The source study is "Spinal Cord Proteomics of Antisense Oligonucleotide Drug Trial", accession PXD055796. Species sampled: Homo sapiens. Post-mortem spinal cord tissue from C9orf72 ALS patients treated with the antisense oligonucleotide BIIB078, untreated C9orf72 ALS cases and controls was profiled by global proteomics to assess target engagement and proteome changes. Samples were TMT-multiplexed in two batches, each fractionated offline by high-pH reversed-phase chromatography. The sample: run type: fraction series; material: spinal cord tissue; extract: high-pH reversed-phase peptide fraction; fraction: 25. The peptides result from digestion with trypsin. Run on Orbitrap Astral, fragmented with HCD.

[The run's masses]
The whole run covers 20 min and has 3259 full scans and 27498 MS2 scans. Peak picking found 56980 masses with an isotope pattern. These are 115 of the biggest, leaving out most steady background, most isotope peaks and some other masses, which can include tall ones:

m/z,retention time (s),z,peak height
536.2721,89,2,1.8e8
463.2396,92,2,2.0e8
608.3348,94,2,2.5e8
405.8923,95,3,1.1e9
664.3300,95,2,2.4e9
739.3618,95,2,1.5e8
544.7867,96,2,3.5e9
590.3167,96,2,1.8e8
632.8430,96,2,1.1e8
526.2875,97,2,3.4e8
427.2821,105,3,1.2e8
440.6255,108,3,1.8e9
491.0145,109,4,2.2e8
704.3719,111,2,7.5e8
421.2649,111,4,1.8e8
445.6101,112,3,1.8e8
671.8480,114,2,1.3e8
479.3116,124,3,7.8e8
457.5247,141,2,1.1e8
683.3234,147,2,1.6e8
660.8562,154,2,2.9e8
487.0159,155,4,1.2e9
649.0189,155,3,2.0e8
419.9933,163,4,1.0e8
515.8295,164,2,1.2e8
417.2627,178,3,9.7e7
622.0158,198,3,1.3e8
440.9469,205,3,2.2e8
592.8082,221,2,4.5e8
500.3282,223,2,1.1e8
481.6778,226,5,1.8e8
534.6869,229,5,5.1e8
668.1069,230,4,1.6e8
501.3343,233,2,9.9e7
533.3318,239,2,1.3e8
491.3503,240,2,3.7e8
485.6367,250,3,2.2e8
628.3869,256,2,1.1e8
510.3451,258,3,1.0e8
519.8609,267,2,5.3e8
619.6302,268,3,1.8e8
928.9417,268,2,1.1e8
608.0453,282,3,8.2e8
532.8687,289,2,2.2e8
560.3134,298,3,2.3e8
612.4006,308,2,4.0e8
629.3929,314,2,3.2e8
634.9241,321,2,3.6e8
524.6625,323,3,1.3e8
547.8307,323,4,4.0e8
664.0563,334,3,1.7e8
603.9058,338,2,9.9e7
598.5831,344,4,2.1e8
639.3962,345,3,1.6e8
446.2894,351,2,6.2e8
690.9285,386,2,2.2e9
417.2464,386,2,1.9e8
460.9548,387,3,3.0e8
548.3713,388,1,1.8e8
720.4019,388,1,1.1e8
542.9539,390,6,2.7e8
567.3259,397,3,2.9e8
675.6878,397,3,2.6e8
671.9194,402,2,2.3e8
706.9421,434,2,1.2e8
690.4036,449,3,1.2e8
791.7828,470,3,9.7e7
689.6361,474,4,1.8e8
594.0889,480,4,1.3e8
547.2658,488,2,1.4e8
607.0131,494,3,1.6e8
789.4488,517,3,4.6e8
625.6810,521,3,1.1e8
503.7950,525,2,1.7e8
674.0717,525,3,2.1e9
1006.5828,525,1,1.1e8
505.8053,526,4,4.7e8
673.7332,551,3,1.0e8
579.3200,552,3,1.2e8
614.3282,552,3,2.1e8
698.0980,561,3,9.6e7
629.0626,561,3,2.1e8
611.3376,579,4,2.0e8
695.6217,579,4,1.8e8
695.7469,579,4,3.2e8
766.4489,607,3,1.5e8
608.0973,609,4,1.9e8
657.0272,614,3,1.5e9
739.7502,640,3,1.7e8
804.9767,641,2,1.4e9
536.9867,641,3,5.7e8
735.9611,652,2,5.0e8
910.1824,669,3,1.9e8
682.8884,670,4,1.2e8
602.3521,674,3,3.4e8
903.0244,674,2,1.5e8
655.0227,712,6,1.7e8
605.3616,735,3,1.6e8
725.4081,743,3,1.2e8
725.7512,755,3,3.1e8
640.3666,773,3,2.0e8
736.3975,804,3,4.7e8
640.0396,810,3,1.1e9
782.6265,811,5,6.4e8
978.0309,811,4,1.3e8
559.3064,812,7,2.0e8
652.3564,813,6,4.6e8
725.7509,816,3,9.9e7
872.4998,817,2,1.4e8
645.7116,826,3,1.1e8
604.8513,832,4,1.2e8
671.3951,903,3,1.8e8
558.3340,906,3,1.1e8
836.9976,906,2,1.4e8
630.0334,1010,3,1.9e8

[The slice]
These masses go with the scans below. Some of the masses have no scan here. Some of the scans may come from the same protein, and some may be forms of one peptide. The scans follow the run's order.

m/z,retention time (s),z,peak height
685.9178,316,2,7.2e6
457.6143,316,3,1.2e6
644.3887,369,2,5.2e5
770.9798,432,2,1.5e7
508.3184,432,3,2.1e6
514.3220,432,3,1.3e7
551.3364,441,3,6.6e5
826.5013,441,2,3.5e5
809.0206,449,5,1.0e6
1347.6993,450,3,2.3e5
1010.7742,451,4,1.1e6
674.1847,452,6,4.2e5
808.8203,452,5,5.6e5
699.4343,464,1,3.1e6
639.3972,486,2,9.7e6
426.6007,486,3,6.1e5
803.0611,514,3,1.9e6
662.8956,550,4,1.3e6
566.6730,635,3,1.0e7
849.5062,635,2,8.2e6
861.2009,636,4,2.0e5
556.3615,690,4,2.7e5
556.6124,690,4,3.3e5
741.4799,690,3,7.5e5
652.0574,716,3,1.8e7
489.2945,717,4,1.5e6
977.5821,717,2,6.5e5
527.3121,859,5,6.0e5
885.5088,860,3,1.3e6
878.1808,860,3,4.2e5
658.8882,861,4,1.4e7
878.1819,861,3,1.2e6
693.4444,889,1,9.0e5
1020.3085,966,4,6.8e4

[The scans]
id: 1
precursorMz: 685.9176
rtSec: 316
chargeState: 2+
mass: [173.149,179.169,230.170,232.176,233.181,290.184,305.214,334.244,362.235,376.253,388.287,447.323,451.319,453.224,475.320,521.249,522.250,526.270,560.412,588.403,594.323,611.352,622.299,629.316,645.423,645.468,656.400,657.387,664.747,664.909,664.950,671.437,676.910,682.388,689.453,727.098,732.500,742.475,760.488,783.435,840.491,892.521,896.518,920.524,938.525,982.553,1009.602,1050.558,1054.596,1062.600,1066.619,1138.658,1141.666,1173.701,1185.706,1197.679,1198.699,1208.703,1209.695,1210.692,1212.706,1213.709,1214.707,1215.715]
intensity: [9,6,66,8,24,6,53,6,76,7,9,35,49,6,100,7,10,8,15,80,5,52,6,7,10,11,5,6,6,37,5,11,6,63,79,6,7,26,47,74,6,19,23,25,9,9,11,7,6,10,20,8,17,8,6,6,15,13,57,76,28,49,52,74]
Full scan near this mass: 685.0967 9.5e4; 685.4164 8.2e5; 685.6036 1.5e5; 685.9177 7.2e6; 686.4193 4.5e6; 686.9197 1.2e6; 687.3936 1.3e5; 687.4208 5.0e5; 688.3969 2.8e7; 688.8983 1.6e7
Top candidate: (+304.21)-GLLTAC(+57.02)K(+304.21) (confidence 99%)
From: Probable bifunctional dTTP/UTP pyrophosphatase/methyltransferase protein (ASMTL, O95671)
Fragment assignments:
* 451.32 = y1
* 611.35 = y2
* 682.39 = y3
* 783.44 = y4
* 896.52 = y5
* 1009.60 = y6
* 362.24 = b1
* 475.32 = b2
* 588.40 = b3
* 689.45 = b4
* 760.49 = b5
* 920.52 = b6
* 594.32 = y2-NH3
* 671.44 = b4-H2O
* 742.48 = b5-H2O
* 334.24 = a1
* 447.32 = a2
* 560.41 = a3
* 892.52 = a6
* 676.91 = parent-H2O^2
* 305.21 = tag ion

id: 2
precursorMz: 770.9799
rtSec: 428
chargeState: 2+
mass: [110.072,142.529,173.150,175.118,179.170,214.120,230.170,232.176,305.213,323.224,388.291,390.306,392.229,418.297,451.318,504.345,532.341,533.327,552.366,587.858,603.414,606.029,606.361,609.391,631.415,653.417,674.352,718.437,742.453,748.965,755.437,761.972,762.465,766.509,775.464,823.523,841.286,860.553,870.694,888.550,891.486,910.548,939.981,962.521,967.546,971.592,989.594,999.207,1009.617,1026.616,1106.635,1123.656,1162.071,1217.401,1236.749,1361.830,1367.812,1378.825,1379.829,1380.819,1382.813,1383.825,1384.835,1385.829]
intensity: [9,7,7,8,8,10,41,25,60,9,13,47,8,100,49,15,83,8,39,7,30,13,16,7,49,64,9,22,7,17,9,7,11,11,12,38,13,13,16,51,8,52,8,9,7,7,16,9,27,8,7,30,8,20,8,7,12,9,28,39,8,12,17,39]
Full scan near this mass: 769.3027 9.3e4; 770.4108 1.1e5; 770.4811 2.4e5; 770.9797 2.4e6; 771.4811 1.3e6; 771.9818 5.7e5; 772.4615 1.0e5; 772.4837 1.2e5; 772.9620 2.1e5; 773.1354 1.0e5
Top candidate: (+304.21)-INVSGLTTK(+304.21) (confidence 99%)
From: Aspartate aminotransferase, cytoplasmic (GOT1, P17174)
Fragment assignments:
* 451.32 = y1
* 552.37 = y2
* 653.42 = y3
* 766.51 = y4
* 823.52 = y5
* 910.55 = y6
* 1009.62 = y7
* 1123.66 = y8
* 418.30 = b1
* 532.34 = b2
* 631.42 = b3
* 718.44 = b4
* 775.46 = b5
* 888.55 = b6
* 989.59 = b7
* 1106.64 = y8-NH3
* 971.59 = b7-H2O
* 390.31 = a1
* 504.35 = a2
* 603.41 = a3
* 860.55 = a6
* 761.97 = parent-H2O^2
* 762.47 = parent-NH3^2
* 214.12 = int(NV)
* 305.21 = tag ion

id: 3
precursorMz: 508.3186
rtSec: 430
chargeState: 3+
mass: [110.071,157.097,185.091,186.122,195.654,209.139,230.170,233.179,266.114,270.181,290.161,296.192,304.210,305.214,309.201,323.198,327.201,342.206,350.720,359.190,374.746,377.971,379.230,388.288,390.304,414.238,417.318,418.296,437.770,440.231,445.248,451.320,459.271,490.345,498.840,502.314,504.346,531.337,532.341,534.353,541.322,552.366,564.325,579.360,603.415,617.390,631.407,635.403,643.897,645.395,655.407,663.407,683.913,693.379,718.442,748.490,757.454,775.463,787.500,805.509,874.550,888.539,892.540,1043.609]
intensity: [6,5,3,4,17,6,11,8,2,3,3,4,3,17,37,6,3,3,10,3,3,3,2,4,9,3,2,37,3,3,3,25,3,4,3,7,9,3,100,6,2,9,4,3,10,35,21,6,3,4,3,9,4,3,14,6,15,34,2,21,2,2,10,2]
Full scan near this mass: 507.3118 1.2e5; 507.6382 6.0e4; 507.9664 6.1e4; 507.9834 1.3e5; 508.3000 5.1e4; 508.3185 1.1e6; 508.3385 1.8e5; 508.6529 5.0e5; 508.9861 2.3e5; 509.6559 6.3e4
Compared with scan 2, this peptide measures about 18.01 Da lighter. Recurring here: scan 2's b1, b2, b3, b4, b5, b6, y1 and y2. Moved by the same mass: scan 2's y3 to 635.40, y4 to 748.49, y5 to 805.51, y6 to 892.54.
Top candidate: (+304.21)-INVSGLT(-18.01)TK(+304.21) (confidence 80%); (+304.21)-INVSGLTT(-18.01)K(+304.21) (confidence 10%)
These differ only in where the modification sits.
From: Aspartate aminotransferase, cytoplasmic (GOT1, P17174)
Fragment assignments (best match):
* 451.32 = y1
* 552.37 = y2
* 635.40 = y3
* 748.49 = y4
* 374.75 = y4^2
* 805.51 = y5
* 892.54 = y6
* 418.30 = b1
* 532.34 = b2
* 631.41 = b3
* 718.44 = b4
* 775.46 = b5
* 888.54 = b6
* 534.35 = y2-H2O
* 617.39 = y3-H2O
* 309.20 = y3-H2O^2
* 787.50 = y5-H2O
* 437.77 = y6-H2O^2
* 757.45 = b5-H2O
* 390.30 = a1
* 504.35 = a2
* 603.42 = a3
* 502.31 = parent-H2O^3
* 157.10 = int(T(-18.01)T-CO)
* 185.09 = int(T(-18.01)T)
* 305.21 = tag ion

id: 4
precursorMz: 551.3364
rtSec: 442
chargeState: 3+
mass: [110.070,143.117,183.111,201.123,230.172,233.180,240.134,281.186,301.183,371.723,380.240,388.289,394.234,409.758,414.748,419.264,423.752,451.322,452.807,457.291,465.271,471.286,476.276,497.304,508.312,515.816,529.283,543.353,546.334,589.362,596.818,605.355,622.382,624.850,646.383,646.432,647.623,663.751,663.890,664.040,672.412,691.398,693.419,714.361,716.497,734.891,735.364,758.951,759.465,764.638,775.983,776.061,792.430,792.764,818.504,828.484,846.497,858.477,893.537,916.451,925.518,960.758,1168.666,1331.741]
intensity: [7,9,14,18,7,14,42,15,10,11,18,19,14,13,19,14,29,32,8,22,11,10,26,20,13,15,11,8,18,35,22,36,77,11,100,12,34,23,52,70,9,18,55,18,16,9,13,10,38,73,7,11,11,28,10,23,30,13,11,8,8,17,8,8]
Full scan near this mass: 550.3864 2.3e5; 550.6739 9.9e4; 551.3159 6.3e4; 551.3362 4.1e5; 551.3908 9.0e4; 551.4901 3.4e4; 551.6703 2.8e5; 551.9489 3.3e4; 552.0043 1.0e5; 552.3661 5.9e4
Top candidate: (+304.21)-NGLGLSLAGNK(+304.21) (confidence 99%)
From: InaD-like protein (PATJ, Q8NI35)
Fragment assignments:
* 451.32 = y1
* 622.38 = y3
* 693.42 = y4
* 893.54 = y6
* 476.28 = b2
* 589.36 = b3
* 646.38 = b4
* 759.47 = b5
* 846.50 = b6
* 605.36 = y3-NH3
* 828.48 = b6-H2O
* 818.50 = a6

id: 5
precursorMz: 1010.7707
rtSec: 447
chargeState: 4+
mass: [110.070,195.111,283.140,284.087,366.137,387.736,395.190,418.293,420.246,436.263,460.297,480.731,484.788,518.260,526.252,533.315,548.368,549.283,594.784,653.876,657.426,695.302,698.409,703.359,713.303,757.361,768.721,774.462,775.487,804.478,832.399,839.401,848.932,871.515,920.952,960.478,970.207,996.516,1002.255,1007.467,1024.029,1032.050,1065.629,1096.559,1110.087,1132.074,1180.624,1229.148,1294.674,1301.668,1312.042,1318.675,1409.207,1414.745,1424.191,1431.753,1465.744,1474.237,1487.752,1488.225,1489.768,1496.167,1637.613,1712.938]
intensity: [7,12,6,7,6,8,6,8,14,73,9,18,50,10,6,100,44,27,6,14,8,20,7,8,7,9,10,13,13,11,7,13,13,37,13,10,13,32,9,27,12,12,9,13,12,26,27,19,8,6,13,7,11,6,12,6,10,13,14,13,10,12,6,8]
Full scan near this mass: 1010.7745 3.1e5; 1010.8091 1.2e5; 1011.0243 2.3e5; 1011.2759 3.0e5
Top candidate: (+304.21)-DEPGEQVELK(+304.21)EEAEAPVEDGSQPPPPEPK(+304.21) (confidence 99%)
From: Hypoxia up-regulated protein 1 (HYOU1, Q9Y4L1)
Fragment assignments:
* 548.37 = y2
* 774.46 = y4
* 387.74 = y4^2
* 871.52 = y5
* 436.26 = y5^2
* 484.79 = y6^2
* 1065.63 = y7
* 533.32 = y7^2
* 420.25 = b1
* 549.28 = b2
* 703.36 = b4
* 832.40 = b5
* 960.48 = b6
* 1301.67 = b9
* 996.52 = b12^2
* 1032.05 = b13^2
* 1096.56 = b14^2
* 1132.07 = b15^2
* 1180.62 = b16^2
* 1294.67 = b18^2
* 1424.19 = b21^2
* 1488.23 = b22^2
* 195.11 = int(PP)
* 518.26 = int(PPPPE)
* 804.48 = int(ELK(+304.21)E)

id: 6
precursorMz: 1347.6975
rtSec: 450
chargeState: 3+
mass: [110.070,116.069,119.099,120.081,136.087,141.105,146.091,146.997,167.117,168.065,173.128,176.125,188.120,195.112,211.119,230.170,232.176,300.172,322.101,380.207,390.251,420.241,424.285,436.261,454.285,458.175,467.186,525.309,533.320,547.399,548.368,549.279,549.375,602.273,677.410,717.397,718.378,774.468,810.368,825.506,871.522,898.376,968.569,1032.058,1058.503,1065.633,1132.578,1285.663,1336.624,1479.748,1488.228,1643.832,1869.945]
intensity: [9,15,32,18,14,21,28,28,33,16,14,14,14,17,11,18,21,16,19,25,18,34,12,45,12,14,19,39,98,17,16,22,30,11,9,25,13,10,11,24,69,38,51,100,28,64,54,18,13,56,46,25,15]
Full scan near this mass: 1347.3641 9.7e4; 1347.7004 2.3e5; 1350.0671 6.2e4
Top candidate: (+304.21)-DEPGEQVELK(+304.21)EEAEAPVEDGSQPPPPEPK(+304.21) isolated at M+1 (confidence 90%)
From: Hypoxia up-regulated protein 1 (HYOU1, Q9Y4L1)
Fragment assignments:
* 548.37 = y2
* 677.41 = y3
* 774.47 = y4
* 871.52 = y5
* 436.26 = y5^2
* 968.57 = y6
* 1065.63 = y7
* 533.32 = y7^2
* 420.24 = b1
* 549.28 = b2
* 1032.06 = b13^2
* 1488.23 = b22^2
* 718.38 = y11-NH3^2
* 1285.66 = b18-H2O^2
* 1479.75 = b22-NH3^2
* 167.12 = int(PP-CO)
* 195.11 = int(PP)
* 549.38 = y2+i

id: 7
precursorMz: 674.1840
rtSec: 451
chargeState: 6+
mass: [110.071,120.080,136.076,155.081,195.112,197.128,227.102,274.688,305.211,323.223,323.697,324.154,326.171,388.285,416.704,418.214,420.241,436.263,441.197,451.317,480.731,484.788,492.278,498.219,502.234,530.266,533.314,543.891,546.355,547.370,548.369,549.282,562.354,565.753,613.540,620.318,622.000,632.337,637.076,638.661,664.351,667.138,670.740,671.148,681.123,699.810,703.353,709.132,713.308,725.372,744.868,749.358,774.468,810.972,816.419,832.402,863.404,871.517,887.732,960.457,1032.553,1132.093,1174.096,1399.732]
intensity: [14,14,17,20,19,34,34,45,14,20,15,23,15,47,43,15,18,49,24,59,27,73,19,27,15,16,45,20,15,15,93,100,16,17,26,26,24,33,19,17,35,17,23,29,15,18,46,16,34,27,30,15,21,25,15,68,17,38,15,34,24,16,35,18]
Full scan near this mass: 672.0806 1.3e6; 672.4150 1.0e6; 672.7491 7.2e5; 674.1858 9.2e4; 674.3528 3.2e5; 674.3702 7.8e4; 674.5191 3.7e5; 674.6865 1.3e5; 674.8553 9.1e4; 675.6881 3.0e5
The same neutral mass as scan 5, in a different charge state and at about the same time. The peaks in common include scan 5's b6, b15^2, y2, y4, y5, y5^2, y6^2 and y7^2.
Top candidate: (+304.21)-DEPGEQVELK(+304.21)EEAEAPVEDGSQPPPPEPK(+304.21) (confidence 90%)
From: Hypoxia up-regulated protein 1 (HYOU1, Q9Y4L1)
Fragment assignments:
* 451.32 = y1
* 548.37 = y2
* 274.69 = y2^2
* 774.47 = y4
* 871.52 = y5
* 436.26 = y5^2
* 484.79 = y6^2
* 533.31 = y7^2
* 420.24 = b1
* 549.28 = b2
* 703.35 = b4
* 832.40 = b5
* 960.46 = b6
* 1132.09 = b15^2
* 632.34 = y9-NH3^2
* 155.08 = int(PG)
* 195.11 = int(PP)
* 197.13 = int(PV)
* 227.10 = int(EP)
* 324.15 = int(PPE)
* 326.17 = int(PVE)
* 441.20 = int(PVED)
* 498.22 = int(PVEDG)
* 562.35 = int(K(+304.21)E)
* 305.21 = tag ion

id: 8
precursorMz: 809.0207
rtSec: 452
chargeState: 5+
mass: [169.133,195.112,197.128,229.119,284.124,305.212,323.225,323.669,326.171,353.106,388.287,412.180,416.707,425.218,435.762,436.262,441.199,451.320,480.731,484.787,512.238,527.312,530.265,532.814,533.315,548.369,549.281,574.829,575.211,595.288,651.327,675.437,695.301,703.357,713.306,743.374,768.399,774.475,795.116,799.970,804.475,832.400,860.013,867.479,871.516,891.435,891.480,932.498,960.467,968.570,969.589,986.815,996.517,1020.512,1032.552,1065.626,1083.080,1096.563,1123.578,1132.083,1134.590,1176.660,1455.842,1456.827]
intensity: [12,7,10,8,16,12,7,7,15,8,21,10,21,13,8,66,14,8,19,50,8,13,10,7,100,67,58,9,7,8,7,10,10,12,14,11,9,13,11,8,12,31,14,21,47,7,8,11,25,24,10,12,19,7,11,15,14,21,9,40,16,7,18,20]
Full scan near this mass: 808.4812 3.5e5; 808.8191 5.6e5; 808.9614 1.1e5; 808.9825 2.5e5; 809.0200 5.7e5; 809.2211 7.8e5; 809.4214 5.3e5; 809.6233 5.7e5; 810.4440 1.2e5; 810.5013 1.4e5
Top candidate: (+304.21)-DEPGEQVELK(+304.21)EEAEAPVEDGSQPPPPEPK(+304.21) isolated at M+1 (confidence 99%)
From: Hypoxia up-regulated protein 1 (HYOU1, Q9Y4L1)
Fragment assignments:
* 451.32 = y1
* 548.37 = y2
* 774.48 = y4
* 871.52 = y5
* 436.26 = y5^2
* 968.57 = y6
* 484.79 = y6^2
* 1065.63 = y7
* 533.32 = y7^2
* 549.28 = b2
* 703.36 = b4
* 832.40 = b5
* 960.47 = b6
* 867.48 = b10^2
* 996.52 = b12^2
* 1096.56 = b14^2
* 1132.08 = b15^2
* 1176.66 = y8-NH3
* 1123.58 = b15-NH3^2
* 169.13 = int(PV-CO)
* 195.11 = int(PP)
* 197.13 = int(PV)
* 229.12 = int(VE)
* 284.12 = int(EPG)
* 326.17 = int(PVE)
* 412.18 = int(PGEQ)
* 441.20 = int(PVED)
* 675.44 = int(ELK(+304.21))
* 804.48 = int(ELK(+304.21)E)
* 305.21 = tag ion

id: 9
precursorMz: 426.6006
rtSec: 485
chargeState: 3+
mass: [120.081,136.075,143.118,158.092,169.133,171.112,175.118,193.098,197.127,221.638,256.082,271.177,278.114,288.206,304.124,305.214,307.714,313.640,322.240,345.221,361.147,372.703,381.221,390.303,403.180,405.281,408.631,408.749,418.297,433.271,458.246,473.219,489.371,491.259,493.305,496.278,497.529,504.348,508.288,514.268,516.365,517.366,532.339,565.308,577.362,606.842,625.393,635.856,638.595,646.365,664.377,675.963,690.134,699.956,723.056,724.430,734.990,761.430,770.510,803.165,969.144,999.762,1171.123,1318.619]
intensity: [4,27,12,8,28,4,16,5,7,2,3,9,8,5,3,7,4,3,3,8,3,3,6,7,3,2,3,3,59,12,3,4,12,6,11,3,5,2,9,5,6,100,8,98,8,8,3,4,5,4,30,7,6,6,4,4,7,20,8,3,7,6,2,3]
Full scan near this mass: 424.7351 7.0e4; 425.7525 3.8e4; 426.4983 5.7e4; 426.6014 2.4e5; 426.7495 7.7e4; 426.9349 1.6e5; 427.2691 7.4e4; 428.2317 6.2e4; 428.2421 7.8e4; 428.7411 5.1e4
Top candidate: (+304.21)-LVPVGYGIR (confidence 99%)
From: Elongation factor 1-delta (EEF1D, P29692)
Fragment assignments:
* 175.12 = y1
* 288.21 = y2
* 345.22 = y3
* 508.29 = y4
* 565.31 = y5
* 664.38 = y6
* 761.43 = y7
* 381.22 = y7^2
* 418.30 = b1
* 517.37 = b2
* 770.51 = b5
* 158.09 = y1-NH3
* 271.18 = y2-NH3
* 491.26 = y4-NH3
* 372.70 = y7-NH3^2
* 390.30 = a1
* 489.37 = a2
* 143.12 = int(GI-CO)
* 169.13 = int(VP-CO)
* 171.11 = int(GI)
* 197.13 = int(VP)
* 278.11 = int(GYG)
* 136.08 = immonium Y
* 305.21 = tag ion

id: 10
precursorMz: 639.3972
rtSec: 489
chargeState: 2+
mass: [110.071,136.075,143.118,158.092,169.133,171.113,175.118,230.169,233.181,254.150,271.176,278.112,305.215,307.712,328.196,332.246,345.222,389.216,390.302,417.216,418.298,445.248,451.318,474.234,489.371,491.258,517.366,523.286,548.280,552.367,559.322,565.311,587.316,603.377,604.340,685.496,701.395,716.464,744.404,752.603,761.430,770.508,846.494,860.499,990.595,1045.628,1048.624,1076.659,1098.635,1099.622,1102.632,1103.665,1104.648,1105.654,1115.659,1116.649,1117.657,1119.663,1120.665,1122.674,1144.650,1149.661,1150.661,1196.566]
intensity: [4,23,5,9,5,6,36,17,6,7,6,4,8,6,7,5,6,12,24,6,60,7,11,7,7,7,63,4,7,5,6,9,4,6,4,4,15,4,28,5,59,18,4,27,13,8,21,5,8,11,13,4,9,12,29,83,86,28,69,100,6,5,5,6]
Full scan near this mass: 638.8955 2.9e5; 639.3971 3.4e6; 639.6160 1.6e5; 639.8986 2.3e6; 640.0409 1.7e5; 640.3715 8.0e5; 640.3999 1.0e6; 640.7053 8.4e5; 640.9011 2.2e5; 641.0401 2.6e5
The same neutral mass as scan 9, at another charge and at about the same time. Recurring here: scan 9's b1, b2, b5, y1, y3, y5 and y7.
Top candidate: (+304.21)-LVPVGYGIR (confidence 99%)
From: Elongation factor 1-delta (EEF1D, P29692)
Fragment assignments:
* 175.12 = y1
* 345.22 = y3
* 565.31 = y5
* 761.43 = y7
* 860.50 = y8
* 418.30 = b1
* 517.37 = b2
* 770.51 = b5
* 990.60 = b7
* 1103.67 = b8
* 158.09 = y1-NH3
* 271.18 = y2-NH3
* 328.20 = y3-NH3
* 491.26 = y4-NH3
* 548.28 = y5-NH3
* 744.40 = y7-NH3
* 390.30 = a1
* 489.37 = a2
* 254.15 = int(PVG)
* 278.11 = int(GYG)
* 417.22 = int(PVGY)
* 474.23 = int(PVGYG)
* 587.32 = int(PVGYGI)
* 136.08 = immonium Y
* 305.22 = tag ion

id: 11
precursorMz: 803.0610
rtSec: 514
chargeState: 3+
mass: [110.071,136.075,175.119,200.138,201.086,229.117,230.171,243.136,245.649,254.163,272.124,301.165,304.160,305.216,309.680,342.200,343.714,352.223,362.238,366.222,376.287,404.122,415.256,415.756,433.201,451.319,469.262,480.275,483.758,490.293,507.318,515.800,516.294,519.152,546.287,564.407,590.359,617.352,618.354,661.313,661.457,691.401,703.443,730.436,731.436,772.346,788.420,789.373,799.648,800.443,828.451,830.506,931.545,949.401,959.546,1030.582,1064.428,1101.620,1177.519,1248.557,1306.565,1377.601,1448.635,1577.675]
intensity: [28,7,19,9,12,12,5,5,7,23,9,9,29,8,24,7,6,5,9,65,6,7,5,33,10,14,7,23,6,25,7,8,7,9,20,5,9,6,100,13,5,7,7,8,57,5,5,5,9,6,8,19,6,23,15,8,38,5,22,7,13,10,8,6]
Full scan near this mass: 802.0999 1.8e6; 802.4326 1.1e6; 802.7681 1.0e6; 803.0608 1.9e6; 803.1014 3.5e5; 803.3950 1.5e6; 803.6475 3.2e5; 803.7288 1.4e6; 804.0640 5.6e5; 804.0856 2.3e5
Top candidate: (+304.21)-GQQLVEAAEIDC(+57.02)QDLEER (confidence 99%)
From: Spectrin beta chain, erythrocytic (SPTB, P11277)
Fragment assignments:
* 175.12 = y1
* 304.16 = y2
* 433.20 = y3
* 546.29 = y4
* 661.31 = y5
* 789.37 = y6
* 949.40 = y7
* 1064.43 = y8
* 1177.52 = y9
* 1306.57 = y10
* 1377.60 = y11
* 1448.64 = y12
* 1577.68 = y13
* 362.24 = b1
* 490.29 = b2
* 618.35 = b3
* 731.44 = b4
* 830.51 = b5
* 959.55 = b6
* 1030.58 = b7
* 1101.62 = b8
* 772.35 = y6-NH3
* 590.36 = a3
* 703.44 = a4
* 201.09 = int(EA)
* 229.12 = int(VE)
* 243.14 = int(EI)
* 272.12 = int(EAA)
* 342.20 = int(LVE)
* 404.12 = int(DC(+57.02)Q)
* 519.15 = int(DC(+57.02)QD)
* 305.22 = tag ion

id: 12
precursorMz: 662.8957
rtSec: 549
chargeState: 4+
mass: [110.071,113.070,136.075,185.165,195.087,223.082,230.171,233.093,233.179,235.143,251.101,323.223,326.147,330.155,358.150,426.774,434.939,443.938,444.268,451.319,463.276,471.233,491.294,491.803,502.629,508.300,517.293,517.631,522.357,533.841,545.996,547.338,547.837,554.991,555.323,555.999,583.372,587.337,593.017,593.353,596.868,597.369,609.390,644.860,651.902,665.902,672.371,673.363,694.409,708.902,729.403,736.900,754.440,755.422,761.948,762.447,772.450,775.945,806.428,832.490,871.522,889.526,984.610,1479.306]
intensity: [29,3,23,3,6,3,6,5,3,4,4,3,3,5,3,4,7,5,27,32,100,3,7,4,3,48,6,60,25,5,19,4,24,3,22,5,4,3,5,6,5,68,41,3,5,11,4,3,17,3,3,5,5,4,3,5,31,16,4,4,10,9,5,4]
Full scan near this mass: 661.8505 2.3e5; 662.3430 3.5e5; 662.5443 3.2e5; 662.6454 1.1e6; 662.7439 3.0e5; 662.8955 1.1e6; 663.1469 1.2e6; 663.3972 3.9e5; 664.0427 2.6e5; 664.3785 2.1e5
Top candidate: (+304.21)-K(+304.21)DELVHGYILVYSAK(+304.21) isolated at M+1 (confidence 99%)
From: Rho GTPase-activating protein 5 (ARHGAP5, Q13017)
Fragment assignments:
* 451.32 = y1
* 522.36 = y2
* 609.39 = y3
* 772.45 = y4
* 871.52 = y5
* 984.61 = y6
* 426.77 = b2^2
* 491.29 = b3^2
* 547.84 = b4^2
* 597.37 = b5^2
* 665.90 = b6^2
* 444.27 = b6^3
* 694.41 = b7^2
* 463.28 = b7^3
* 775.95 = b8^2
* 517.63 = b8^3
* 832.49 = b9^2
* 555.32 = b9^3
* 593.02 = b10^3
* 754.44 = y4-H2O
* 755.42 = y4-NH3
* 889.53 = y13-H2O^2
* 195.09 = int(HG)
* 233.09 = int(YS-H2O)
* 251.10 = int(YS)
* 358.15 = int(HGY)
* 471.23 = int(HGYI)
* 110.07 = immonium H
* 136.08 = immonium Y
* 593.35 = b10^3+i

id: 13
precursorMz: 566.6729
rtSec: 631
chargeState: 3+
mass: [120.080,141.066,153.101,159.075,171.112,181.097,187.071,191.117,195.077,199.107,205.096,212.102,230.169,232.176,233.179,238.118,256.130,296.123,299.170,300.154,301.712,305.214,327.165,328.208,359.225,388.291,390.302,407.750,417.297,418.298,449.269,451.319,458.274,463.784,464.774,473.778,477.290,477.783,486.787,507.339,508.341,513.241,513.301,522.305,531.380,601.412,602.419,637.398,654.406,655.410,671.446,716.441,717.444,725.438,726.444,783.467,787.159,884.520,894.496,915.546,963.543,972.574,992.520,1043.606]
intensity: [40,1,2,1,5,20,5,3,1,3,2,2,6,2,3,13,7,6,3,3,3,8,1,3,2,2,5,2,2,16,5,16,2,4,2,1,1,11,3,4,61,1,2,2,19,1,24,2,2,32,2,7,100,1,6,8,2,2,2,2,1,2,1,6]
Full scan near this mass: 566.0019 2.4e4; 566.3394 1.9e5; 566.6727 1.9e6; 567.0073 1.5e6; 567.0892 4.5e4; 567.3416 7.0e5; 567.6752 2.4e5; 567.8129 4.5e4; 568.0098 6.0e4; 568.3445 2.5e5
Top candidate: (+304.21)-LLADPTGAFGK(+304.21) (confidence 99%)
From: Peroxiredoxin-5, mitochondrial (PRDX5, P30044)
Fragment assignments:
* 451.32 = y1
* 508.34 = y2
* 655.41 = y3
* 328.21 = y3^2
* 726.44 = y4
* 783.47 = y5
* 884.52 = y6
* 418.30 = b1
* 531.38 = b2
* 602.42 = b3
* 717.44 = b4
* 915.55 = b6
* 972.57 = b7
* 1043.61 = b8
* 637.40 = y3-H2O
* 390.30 = a1
* 141.07 = int(TG-H2O)
* 159.08 = int(TG)
* 171.11 = int(PT-CO)
* 181.10 = int(PT-H2O)
* 187.07 = int(AD)
* 199.11 = int(PT)
* 205.10 = int(FG)
* 238.12 = int(PTG-H2O)
* 256.13 = int(PTG)
* 300.15 = int(LAD)
* 327.17 = int(PTGA)
* 120.08 = immonium F
* 305.21 = tag ion

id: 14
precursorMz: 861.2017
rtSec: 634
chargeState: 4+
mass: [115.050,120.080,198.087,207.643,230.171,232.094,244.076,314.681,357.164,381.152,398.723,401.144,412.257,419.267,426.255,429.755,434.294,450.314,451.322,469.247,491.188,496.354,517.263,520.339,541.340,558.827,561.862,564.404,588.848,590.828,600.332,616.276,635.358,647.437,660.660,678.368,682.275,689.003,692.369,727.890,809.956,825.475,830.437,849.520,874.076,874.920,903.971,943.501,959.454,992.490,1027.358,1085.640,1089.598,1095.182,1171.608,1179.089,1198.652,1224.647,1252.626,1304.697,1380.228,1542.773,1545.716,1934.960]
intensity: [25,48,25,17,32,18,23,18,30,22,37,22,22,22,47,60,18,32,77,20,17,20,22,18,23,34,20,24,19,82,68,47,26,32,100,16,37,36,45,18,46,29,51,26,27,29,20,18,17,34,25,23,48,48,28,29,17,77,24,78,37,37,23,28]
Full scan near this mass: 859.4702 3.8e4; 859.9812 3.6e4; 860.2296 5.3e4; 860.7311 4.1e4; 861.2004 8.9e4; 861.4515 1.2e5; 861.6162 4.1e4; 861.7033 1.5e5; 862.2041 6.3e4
Top candidate: (+304.21)-HVGPGVLSM(+15.99)ANAGPNTNGSQFFIC(+57.02)TIK(+304.21) (confidence 90%)
From: Peptidyl-prolyl cis-trans isomerase F, mitochondrial (PPIF, P30405)
Fragment assignments:
* 451.32 = y1
* 564.40 = y2
* 825.48 = y4
* 1085.64 = y6
* 541.34 = b2
* 426.26 = b6^2
* 1198.65 = b9
* 635.36 = b10^2
* 692.37 = b11^2
* 727.89 = b12^2
* 1179.09 = b21^2
* 1252.63 = b22^2
* 434.29 = y1-NH3
* 647.44 = y3-H2O
* 590.83 = b9-H2O^2
* 903.97 = b16-NH3^2
* 120.08 = immonium F

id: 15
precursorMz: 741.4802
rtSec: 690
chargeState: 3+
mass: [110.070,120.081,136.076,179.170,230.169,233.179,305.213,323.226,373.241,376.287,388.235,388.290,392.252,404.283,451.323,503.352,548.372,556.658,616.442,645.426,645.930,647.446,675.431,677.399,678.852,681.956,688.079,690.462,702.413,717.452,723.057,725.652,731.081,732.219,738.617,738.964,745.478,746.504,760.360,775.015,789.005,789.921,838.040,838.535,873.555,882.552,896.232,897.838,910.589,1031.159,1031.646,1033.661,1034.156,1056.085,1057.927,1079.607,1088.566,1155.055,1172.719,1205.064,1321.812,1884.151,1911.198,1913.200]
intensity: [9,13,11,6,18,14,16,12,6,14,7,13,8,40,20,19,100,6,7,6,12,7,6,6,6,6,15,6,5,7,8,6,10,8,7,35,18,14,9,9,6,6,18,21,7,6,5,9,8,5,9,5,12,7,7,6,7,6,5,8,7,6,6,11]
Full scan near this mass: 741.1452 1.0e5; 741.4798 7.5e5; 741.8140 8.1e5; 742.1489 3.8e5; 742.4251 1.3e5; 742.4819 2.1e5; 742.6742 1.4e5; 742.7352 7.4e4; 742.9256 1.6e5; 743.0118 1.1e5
Top candidate: (+304.21)-VVLELK(+304.21)ADVVPK(+304.21) (confidence 99%)
From: Peptidyl-prolyl cis-trans isomerase F, mitochondrial (PPIF, P30405)
Fragment assignments:
* 451.32 = y1
* 548.37 = y2
* 647.45 = y3
* 746.50 = y4
* 404.28 = b1
* 503.35 = b2
* 616.44 = b3
* 745.48 = b4
* 645.93 = b6^2
* 738.96 = b8^2
* 838.04 = b10^2
* 376.29 = a1
* 305.21 = tag ion
* 838.54 = b10^2+i

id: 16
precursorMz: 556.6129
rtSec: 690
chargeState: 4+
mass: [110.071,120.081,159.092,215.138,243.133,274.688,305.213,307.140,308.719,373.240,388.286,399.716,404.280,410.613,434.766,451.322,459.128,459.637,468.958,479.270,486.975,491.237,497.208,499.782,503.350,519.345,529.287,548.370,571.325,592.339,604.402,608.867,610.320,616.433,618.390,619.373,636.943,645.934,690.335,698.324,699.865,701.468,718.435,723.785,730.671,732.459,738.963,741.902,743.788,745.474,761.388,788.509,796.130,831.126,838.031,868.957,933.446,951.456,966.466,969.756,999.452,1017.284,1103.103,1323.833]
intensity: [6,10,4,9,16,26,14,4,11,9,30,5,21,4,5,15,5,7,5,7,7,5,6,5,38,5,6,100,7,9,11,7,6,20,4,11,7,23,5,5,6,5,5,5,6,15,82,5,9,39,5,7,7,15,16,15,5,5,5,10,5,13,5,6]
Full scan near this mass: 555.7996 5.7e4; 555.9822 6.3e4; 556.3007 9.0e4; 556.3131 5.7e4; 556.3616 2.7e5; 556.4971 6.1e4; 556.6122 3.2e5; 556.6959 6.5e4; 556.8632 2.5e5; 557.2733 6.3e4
Top candidate: (+304.21)-VVLELK(+304.21)ADVVPK(+304.21) isolated at M+1 (confidence 99%)
From: Peptidyl-prolyl cis-trans isomerase F, mitochondrial (PPIF, P30405)
Fragment assignments:
* 451.32 = y1
* 548.37 = y2
* 274.69 = y2^2
* 404.28 = b1
* 503.35 = b2
* 616.43 = b3
* 745.47 = b4
* 645.93 = b6^2
* 738.96 = b8^2
* 838.03 = b10^2
* 215.14 = int(LE-CO)
* 243.13 = int(LE)
* 619.37 = int(K(+304.21)AD)
* 718.44 = int(K(+304.21)ADV)
* 732.46 = int(LK(+304.21)AD)
* 305.21 = tag ion

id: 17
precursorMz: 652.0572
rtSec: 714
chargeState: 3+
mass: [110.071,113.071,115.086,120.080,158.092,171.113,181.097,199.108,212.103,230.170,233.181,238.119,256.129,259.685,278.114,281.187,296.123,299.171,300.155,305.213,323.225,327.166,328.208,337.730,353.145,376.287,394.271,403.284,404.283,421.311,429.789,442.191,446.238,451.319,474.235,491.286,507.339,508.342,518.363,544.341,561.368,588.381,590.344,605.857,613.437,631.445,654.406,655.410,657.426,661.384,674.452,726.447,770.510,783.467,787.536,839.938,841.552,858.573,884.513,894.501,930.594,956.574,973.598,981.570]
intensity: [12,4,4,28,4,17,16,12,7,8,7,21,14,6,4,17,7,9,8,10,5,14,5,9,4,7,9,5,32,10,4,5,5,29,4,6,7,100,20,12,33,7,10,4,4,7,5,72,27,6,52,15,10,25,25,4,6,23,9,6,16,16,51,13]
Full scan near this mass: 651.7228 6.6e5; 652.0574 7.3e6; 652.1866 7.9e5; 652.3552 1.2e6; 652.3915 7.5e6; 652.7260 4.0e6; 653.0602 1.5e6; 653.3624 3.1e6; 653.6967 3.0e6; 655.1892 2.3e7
Against scan 13, this peptide measures about 256.15 Da heavier. The peaks in common include that scan's y1, y2, y3, y3^2, y4, y5 and y6. Moved by the same mass: scan 13's b1 to 674.45 (b3 here), b2 to 787.54 (b4 here), b3 to 858.57 (b5 here), b4 to 973.60 (b6 here).
Top candidate: (+304.21)-VR(+0.98)LLADPTGAFGK(+304.21) (confidence 90%)
From: Peroxiredoxin-5, mitochondrial (PRDX5, P30044)
Fragment assignments:
* 451.32 = y1
* 508.34 = y2
* 655.41 = y3
* 328.21 = y3^2
* 726.45 = y4
* 783.47 = y5
* 884.51 = y6
* 981.57 = y7
* 491.29 = y7^2
* 404.28 = b1
* 561.37 = b2
* 281.19 = b2^2
* 674.45 = b3
* 337.73 = b3^2
* 787.54 = b4
* 394.27 = b4^2
* 858.57 = b5
* 429.79 = b5^2
* 973.60 = b6
* 544.34 = b2-NH3
* 657.43 = b3-NH3
* 770.51 = b4-NH3
* 841.55 = b5-NH3
* 956.57 = b6-NH3
* 605.86 = b9-H2O^2
* 376.29 = a1
* 171.11 = int(PT-CO)
* 181.10 = int(PT-H2O)
* 199.11 = int(PT)
* 238.12 = int(PTG-H2O)
* 256.13 = int(PTG)
* 300.16 = int(LAD)
* 327.17 = int(PTGA)
* 474.24 = int(PTGAF)
* 120.08 = immonium F
* 305.21 = tag ion

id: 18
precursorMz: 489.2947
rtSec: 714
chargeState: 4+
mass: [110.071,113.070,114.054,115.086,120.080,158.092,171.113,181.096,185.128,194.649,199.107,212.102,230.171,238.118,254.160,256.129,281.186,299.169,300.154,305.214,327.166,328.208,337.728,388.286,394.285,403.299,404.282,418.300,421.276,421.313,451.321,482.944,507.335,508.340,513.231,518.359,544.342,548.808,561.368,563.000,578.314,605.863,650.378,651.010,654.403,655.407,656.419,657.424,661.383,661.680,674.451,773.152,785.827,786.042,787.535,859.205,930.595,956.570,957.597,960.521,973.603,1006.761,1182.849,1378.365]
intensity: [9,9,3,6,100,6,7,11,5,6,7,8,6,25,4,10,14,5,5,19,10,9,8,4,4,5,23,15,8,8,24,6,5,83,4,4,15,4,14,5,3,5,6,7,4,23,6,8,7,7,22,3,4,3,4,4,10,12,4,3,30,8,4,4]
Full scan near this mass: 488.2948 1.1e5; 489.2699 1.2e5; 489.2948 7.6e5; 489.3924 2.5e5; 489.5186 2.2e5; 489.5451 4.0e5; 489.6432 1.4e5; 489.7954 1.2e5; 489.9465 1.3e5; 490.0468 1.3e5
The same neutral mass as scan 17, in a different charge state and at about the same time. The peaks in common include scan 17's b3, b3^2, b4, b6, y1, y2, y3 and y3^2.
Top candidate: (+304.21)-VR(+0.98)LLADPTGAFGK(+304.21) (confidence 90%)
From: Peroxiredoxin-5, mitochondrial (PRDX5, P30044)
Fragment assignments:
* 451.32 = y1
* 508.34 = y2
* 655.41 = y3
* 328.21 = y3^2
* 548.81 = y8^2
* 404.28 = b1
* 561.37 = b2
* 281.19 = b2^2
* 674.45 = b3
* 337.73 = b3^2
* 787.54 = b4
* 973.60 = b6
* 650.38 = b10^2
* 544.34 = b2-NH3
* 657.42 = b3-NH3
* 421.28 = b5-NH3^2
* 956.57 = b6-NH3
* 605.86 = b9-H2O^2
* 171.11 = int(PT-CO)
* 181.10 = int(PT-H2O)
* 185.13 = int(LA)
* 199.11 = int(PT)
* 238.12 = int(PTG-H2O)
* 256.13 = int(PTG)
* 300.15 = int(LAD)
* 327.17 = int(PTGA)
* 120.08 = immonium F
* 305.21 = tag ion

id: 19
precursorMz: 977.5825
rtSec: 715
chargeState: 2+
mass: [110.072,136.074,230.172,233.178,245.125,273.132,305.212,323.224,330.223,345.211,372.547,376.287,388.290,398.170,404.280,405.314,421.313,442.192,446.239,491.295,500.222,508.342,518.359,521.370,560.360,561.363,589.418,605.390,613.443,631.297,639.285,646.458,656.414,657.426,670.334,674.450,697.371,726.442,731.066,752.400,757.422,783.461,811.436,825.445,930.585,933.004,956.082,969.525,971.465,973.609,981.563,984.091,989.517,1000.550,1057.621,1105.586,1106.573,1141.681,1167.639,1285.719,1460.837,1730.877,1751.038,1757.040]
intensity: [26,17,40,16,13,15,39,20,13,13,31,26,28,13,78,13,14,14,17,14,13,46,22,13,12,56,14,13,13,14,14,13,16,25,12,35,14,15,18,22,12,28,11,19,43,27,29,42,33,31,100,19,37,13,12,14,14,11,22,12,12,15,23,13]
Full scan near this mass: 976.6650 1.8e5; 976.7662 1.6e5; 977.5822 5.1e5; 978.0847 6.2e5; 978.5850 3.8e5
The same neutral mass as scan 17, at another charge and at about the same time. The peaks in common include scan 17's b2, b3, b6, y2, y4, y5, y7 and y7^2.
Top candidate: (+304.21)-VR(+0.98)LLADPTGAFGK(+304.21) (confidence 90%)
From: Peroxiredoxin-5, mitochondrial (PRDX5, P30044)
Fragment assignments:
* 508.34 = y2
* 726.44 = y4
* 783.46 = y5
* 981.56 = y7
* 491.30 = y7^2
* 1167.64 = y9
* 404.28 = b1
* 561.36 = b2
* 674.45 = b3
* 973.61 = b6
* 657.43 = b3-NH3
* 376.29 = a1
* 646.46 = a3
* 305.21 = tag ion

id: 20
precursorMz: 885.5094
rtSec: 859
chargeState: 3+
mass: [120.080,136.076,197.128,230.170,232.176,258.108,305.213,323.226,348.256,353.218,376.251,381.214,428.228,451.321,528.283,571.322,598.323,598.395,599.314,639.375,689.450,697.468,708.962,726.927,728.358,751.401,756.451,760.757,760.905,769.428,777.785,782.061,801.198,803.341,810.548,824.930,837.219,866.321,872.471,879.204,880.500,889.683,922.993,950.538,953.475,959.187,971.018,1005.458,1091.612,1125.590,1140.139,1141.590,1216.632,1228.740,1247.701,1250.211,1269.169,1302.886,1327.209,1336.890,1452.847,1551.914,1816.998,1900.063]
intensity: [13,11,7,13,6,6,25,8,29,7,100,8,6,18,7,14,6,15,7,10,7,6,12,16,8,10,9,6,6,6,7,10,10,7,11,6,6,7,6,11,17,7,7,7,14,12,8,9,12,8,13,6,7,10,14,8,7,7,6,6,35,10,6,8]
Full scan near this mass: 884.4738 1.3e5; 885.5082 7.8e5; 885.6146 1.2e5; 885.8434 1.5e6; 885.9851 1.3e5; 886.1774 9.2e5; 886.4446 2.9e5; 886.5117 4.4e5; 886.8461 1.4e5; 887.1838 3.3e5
Top candidate: no reliable match

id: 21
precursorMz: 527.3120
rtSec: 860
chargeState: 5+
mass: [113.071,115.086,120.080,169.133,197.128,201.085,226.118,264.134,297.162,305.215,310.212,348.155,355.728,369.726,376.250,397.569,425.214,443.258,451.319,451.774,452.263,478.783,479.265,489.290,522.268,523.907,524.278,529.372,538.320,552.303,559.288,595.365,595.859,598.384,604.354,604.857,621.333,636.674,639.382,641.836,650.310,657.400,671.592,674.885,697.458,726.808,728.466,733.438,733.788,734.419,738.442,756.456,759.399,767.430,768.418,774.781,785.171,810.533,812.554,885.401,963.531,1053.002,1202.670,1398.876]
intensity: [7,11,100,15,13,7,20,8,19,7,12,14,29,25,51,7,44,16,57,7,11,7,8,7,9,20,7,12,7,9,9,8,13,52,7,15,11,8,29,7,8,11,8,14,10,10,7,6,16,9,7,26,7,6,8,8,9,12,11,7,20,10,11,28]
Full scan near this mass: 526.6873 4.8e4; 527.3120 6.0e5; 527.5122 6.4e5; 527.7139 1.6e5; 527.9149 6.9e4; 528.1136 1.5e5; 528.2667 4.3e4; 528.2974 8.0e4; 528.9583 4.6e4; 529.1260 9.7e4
Top candidate: (+304.21)-APPSVFAEVPQAQPVLVFK(+304.21) (confidence 90%)
From: Aspartate aminotransferase, cytoplasmic (GOT1, P17174)
Fragment assignments:
* 451.32 = y1
* 598.38 = y2
* 697.46 = y3
* 810.53 = y4
* 452.26 = y18^5
* 376.25 = b1
* 756.46 = b5
* 1202.67 = b9
* 639.38 = b4-H2O
* 738.44 = b5-H2O
* 728.47 = a5
* 523.91 = parent-NH3^5
* 310.21 = int(PVL)
* 348.16 = int(FAE)
* 425.21 = int(PQAQ)
* 522.27 = int(PQAQP)
* 621.33 = int(PQAQPV)
* 120.08 = immonium F
* 305.22 = tag ion

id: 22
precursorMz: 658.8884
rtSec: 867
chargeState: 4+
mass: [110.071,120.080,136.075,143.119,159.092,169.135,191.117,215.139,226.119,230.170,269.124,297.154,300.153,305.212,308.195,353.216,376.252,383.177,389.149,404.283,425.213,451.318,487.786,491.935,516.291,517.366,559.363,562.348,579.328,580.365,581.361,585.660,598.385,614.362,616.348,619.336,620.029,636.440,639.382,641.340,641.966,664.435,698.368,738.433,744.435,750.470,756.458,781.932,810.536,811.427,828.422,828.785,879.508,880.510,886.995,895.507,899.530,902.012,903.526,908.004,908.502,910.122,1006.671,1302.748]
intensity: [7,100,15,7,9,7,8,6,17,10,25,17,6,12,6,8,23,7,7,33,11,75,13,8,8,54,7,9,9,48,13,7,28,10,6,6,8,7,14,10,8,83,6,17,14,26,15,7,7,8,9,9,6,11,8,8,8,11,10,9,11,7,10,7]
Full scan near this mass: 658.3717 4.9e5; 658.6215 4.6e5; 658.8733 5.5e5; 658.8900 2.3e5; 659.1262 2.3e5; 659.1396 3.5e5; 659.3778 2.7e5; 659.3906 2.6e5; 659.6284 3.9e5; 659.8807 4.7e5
The same neutral mass as scan 21, at another charge and at about the same time. The peaks in common include scan 21's b1, b5, y1, y2 and y4.
Top candidate: (+304.21)-APPSVFAEVPQAQPVLVFK(+304.21) (confidence 90%)
From: Aspartate aminotransferase, cytoplasmic (GOT1, P17174)
Fragment assignments:
* 451.32 = y1
* 598.39 = y2
* 810.54 = y4
* 1006.67 = y6
* 376.25 = b1
* 756.46 = b5
* 903.53 = b6
* 581.36 = y2-NH3
* 639.38 = b4-H2O
* 738.43 = b5-H2O
* 297.15 = int(PQA)
* 300.15 = int(AEV)
* 425.21 = int(PQAQ)
* 120.08 = immonium F
* 305.21 = tag ion

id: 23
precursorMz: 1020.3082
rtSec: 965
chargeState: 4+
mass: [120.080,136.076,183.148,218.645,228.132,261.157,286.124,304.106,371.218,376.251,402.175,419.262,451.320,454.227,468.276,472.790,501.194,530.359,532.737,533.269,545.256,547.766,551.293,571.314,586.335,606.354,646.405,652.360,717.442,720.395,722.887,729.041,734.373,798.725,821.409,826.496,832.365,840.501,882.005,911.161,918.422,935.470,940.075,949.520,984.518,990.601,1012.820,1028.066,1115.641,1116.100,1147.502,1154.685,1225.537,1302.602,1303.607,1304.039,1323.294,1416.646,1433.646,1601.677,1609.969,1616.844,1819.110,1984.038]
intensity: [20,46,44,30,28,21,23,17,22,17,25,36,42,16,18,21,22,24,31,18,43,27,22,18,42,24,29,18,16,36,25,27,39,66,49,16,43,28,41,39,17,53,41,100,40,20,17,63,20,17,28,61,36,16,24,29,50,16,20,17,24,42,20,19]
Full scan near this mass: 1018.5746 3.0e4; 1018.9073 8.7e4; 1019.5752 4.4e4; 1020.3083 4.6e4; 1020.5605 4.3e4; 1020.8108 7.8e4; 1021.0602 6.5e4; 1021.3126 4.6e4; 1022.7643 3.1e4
Top candidate: (+304.21)-NWESNYFGMPLQDLVTAEK(+304.21)PIPLFVEK(+304.21) (confidence 90%)
From: Rho GTPase-activating protein 5 (ARHGAP5, Q13017)
Fragment assignments:
* 451.32 = y1
* 826.50 = y4
* 940.08 = y11^2
* 990.60 = y12^2
* 1323.29 = y18^2
* 419.26 = b1
* 734.37 = b3
* 821.41 = b4
* 1302.60 = b8
* 1433.65 = b9
* 918.42 = b5-NH3
* 286.12 = int(GMP)
* 454.23 = int(PLQD)
* 120.08 = immonium F
* 136.08 = immonium Y
* 1303.61 = b8+i

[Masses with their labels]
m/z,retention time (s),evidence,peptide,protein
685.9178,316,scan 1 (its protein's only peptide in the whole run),(+304.21)-GLLTAC(+57.02)K(+304.21),ASMTL (rests on one peptide)
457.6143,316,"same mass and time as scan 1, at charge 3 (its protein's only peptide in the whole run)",(+304.21)-GLLTAC(+57.02)K(+304.21),ASMTL (rests on one peptide)
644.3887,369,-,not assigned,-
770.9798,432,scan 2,(+304.21)-INVSGLTTK(+304.21),GOT1
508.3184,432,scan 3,(+304.21)-INVSGLT(-18.01)TK(+304.21) (site uncertain),GOT1
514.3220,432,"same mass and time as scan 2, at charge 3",(+304.21)-INVSGLTTK(+304.21),GOT1
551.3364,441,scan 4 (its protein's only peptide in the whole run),(+304.21)-NGLGLSLAGNK(+304.21),PATJ (rests on one peptide)
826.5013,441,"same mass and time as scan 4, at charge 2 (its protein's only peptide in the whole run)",(+304.21)-NGLGLSLAGNK(+304.21),PATJ (rests on one peptide)
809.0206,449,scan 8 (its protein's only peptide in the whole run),(+304.21)-DEPGEQVELK(+304.21)EEAEAPVEDGSQPPPPEPK(+304.21) isolated at M+1,HYOU1 (rests on one peptide)
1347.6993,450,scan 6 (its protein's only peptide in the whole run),(+304.21)-DEPGEQVELK(+304.21)EEAEAPVEDGSQPPPPEPK(+304.21) isolated at M+1,HYOU1 (rests on one peptide)
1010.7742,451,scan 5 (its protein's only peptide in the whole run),(+304.21)-DEPGEQVELK(+304.21)EEAEAPVEDGSQPPPPEPK(+304.21),HYOU1 (rests on one peptide)
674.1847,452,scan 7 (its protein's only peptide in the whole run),(+304.21)-DEPGEQVELK(+304.21)EEAEAPVEDGSQPPPPEPK(+304.21),HYOU1 (rests on one peptide)
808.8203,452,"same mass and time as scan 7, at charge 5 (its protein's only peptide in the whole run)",(+304.21)-DEPGEQVELK(+304.21)EEAEAPVEDGSQPPPPEPK(+304.21),HYOU1 (rests on one peptide)
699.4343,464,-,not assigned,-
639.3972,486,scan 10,(+304.21)-LVPVGYGIR,EEF1D
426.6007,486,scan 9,(+304.21)-LVPVGYGIR,EEF1D
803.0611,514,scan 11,(+304.21)-GQQLVEAAEIDC(+57.02)QDLEER,SPTB
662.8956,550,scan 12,(+304.21)-K(+304.21)DELVHGYILVYSAK(+304.21) isolated at M+1,ARHGAP5
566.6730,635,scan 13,(+304.21)-LLADPTGAFGK(+304.21),PRDX5
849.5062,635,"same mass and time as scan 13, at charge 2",(+304.21)-LLADPTGAFGK(+304.21),PRDX5
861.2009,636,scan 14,(+304.21)-HVGPGVLSM(+15.99)ANAGPNTNGSQFFIC(+57.02)TIK(+304.21),PPIF
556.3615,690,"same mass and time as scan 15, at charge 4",(+304.21)-VVLELK(+304.21)ADVVPK(+304.21),PPIF
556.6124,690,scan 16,(+304.21)-VVLELK(+304.21)ADVVPK(+304.21) isolated at M+1,PPIF
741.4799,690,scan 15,(+304.21)-VVLELK(+304.21)ADVVPK(+304.21),PPIF
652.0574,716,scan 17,(+304.21)-VR(+0.98)LLADPTGAFGK(+304.21),PRDX5
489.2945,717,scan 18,(+304.21)-VR(+0.98)LLADPTGAFGK(+304.21),PRDX5
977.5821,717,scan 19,(+304.21)-VR(+0.98)LLADPTGAFGK(+304.21),PRDX5
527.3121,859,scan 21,(+304.21)-APPSVFAEVPQAQPVLVFK(+304.21),GOT1
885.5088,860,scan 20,not assigned,-
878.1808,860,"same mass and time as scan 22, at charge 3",(+304.21)-APPSVFAEVPQAQPVLVFK(+304.21),GOT1
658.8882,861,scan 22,(+304.21)-APPSVFAEVPQAQPVLVFK(+304.21),GOT1
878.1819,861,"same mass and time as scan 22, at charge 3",(+304.21)-APPSVFAEVPQAQPVLVFK(+304.21),GOT1
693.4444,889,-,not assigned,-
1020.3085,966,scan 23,(+304.21)-NWESNYFGMPLQDLVTAEK(+304.21)PIPLFVEK(+304.21),ARHGAP5

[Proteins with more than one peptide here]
- Scans 2, 3, 21 and 22: 2 peptides of Aspartate aminotransferase, cytoplasmic (GOT1, P17174). These scans cover residues 2-20 and 388-396 of its 413 residues.
- Scans 12 and 23: 2 peptides of Rho GTPase-activating protein 5 (ARHGAP5, Q13017). These scans cover residues 844-858 and 1254-1280 of its 1502 residues.
- Scans 13, 17, 18 and 19: 2 peptides of Peroxiredoxin-5, mitochondrial (PRDX5, P30044). These scans cover residues 147-159 of its 214 residues.
- Scans 14, 15 and 16: 2 peptides of Peptidyl-prolyl cis-trans isomerase F, mitochondrial (PPIF, P30405). These scans cover residues 62-73 and 134-160 of its 207 residues.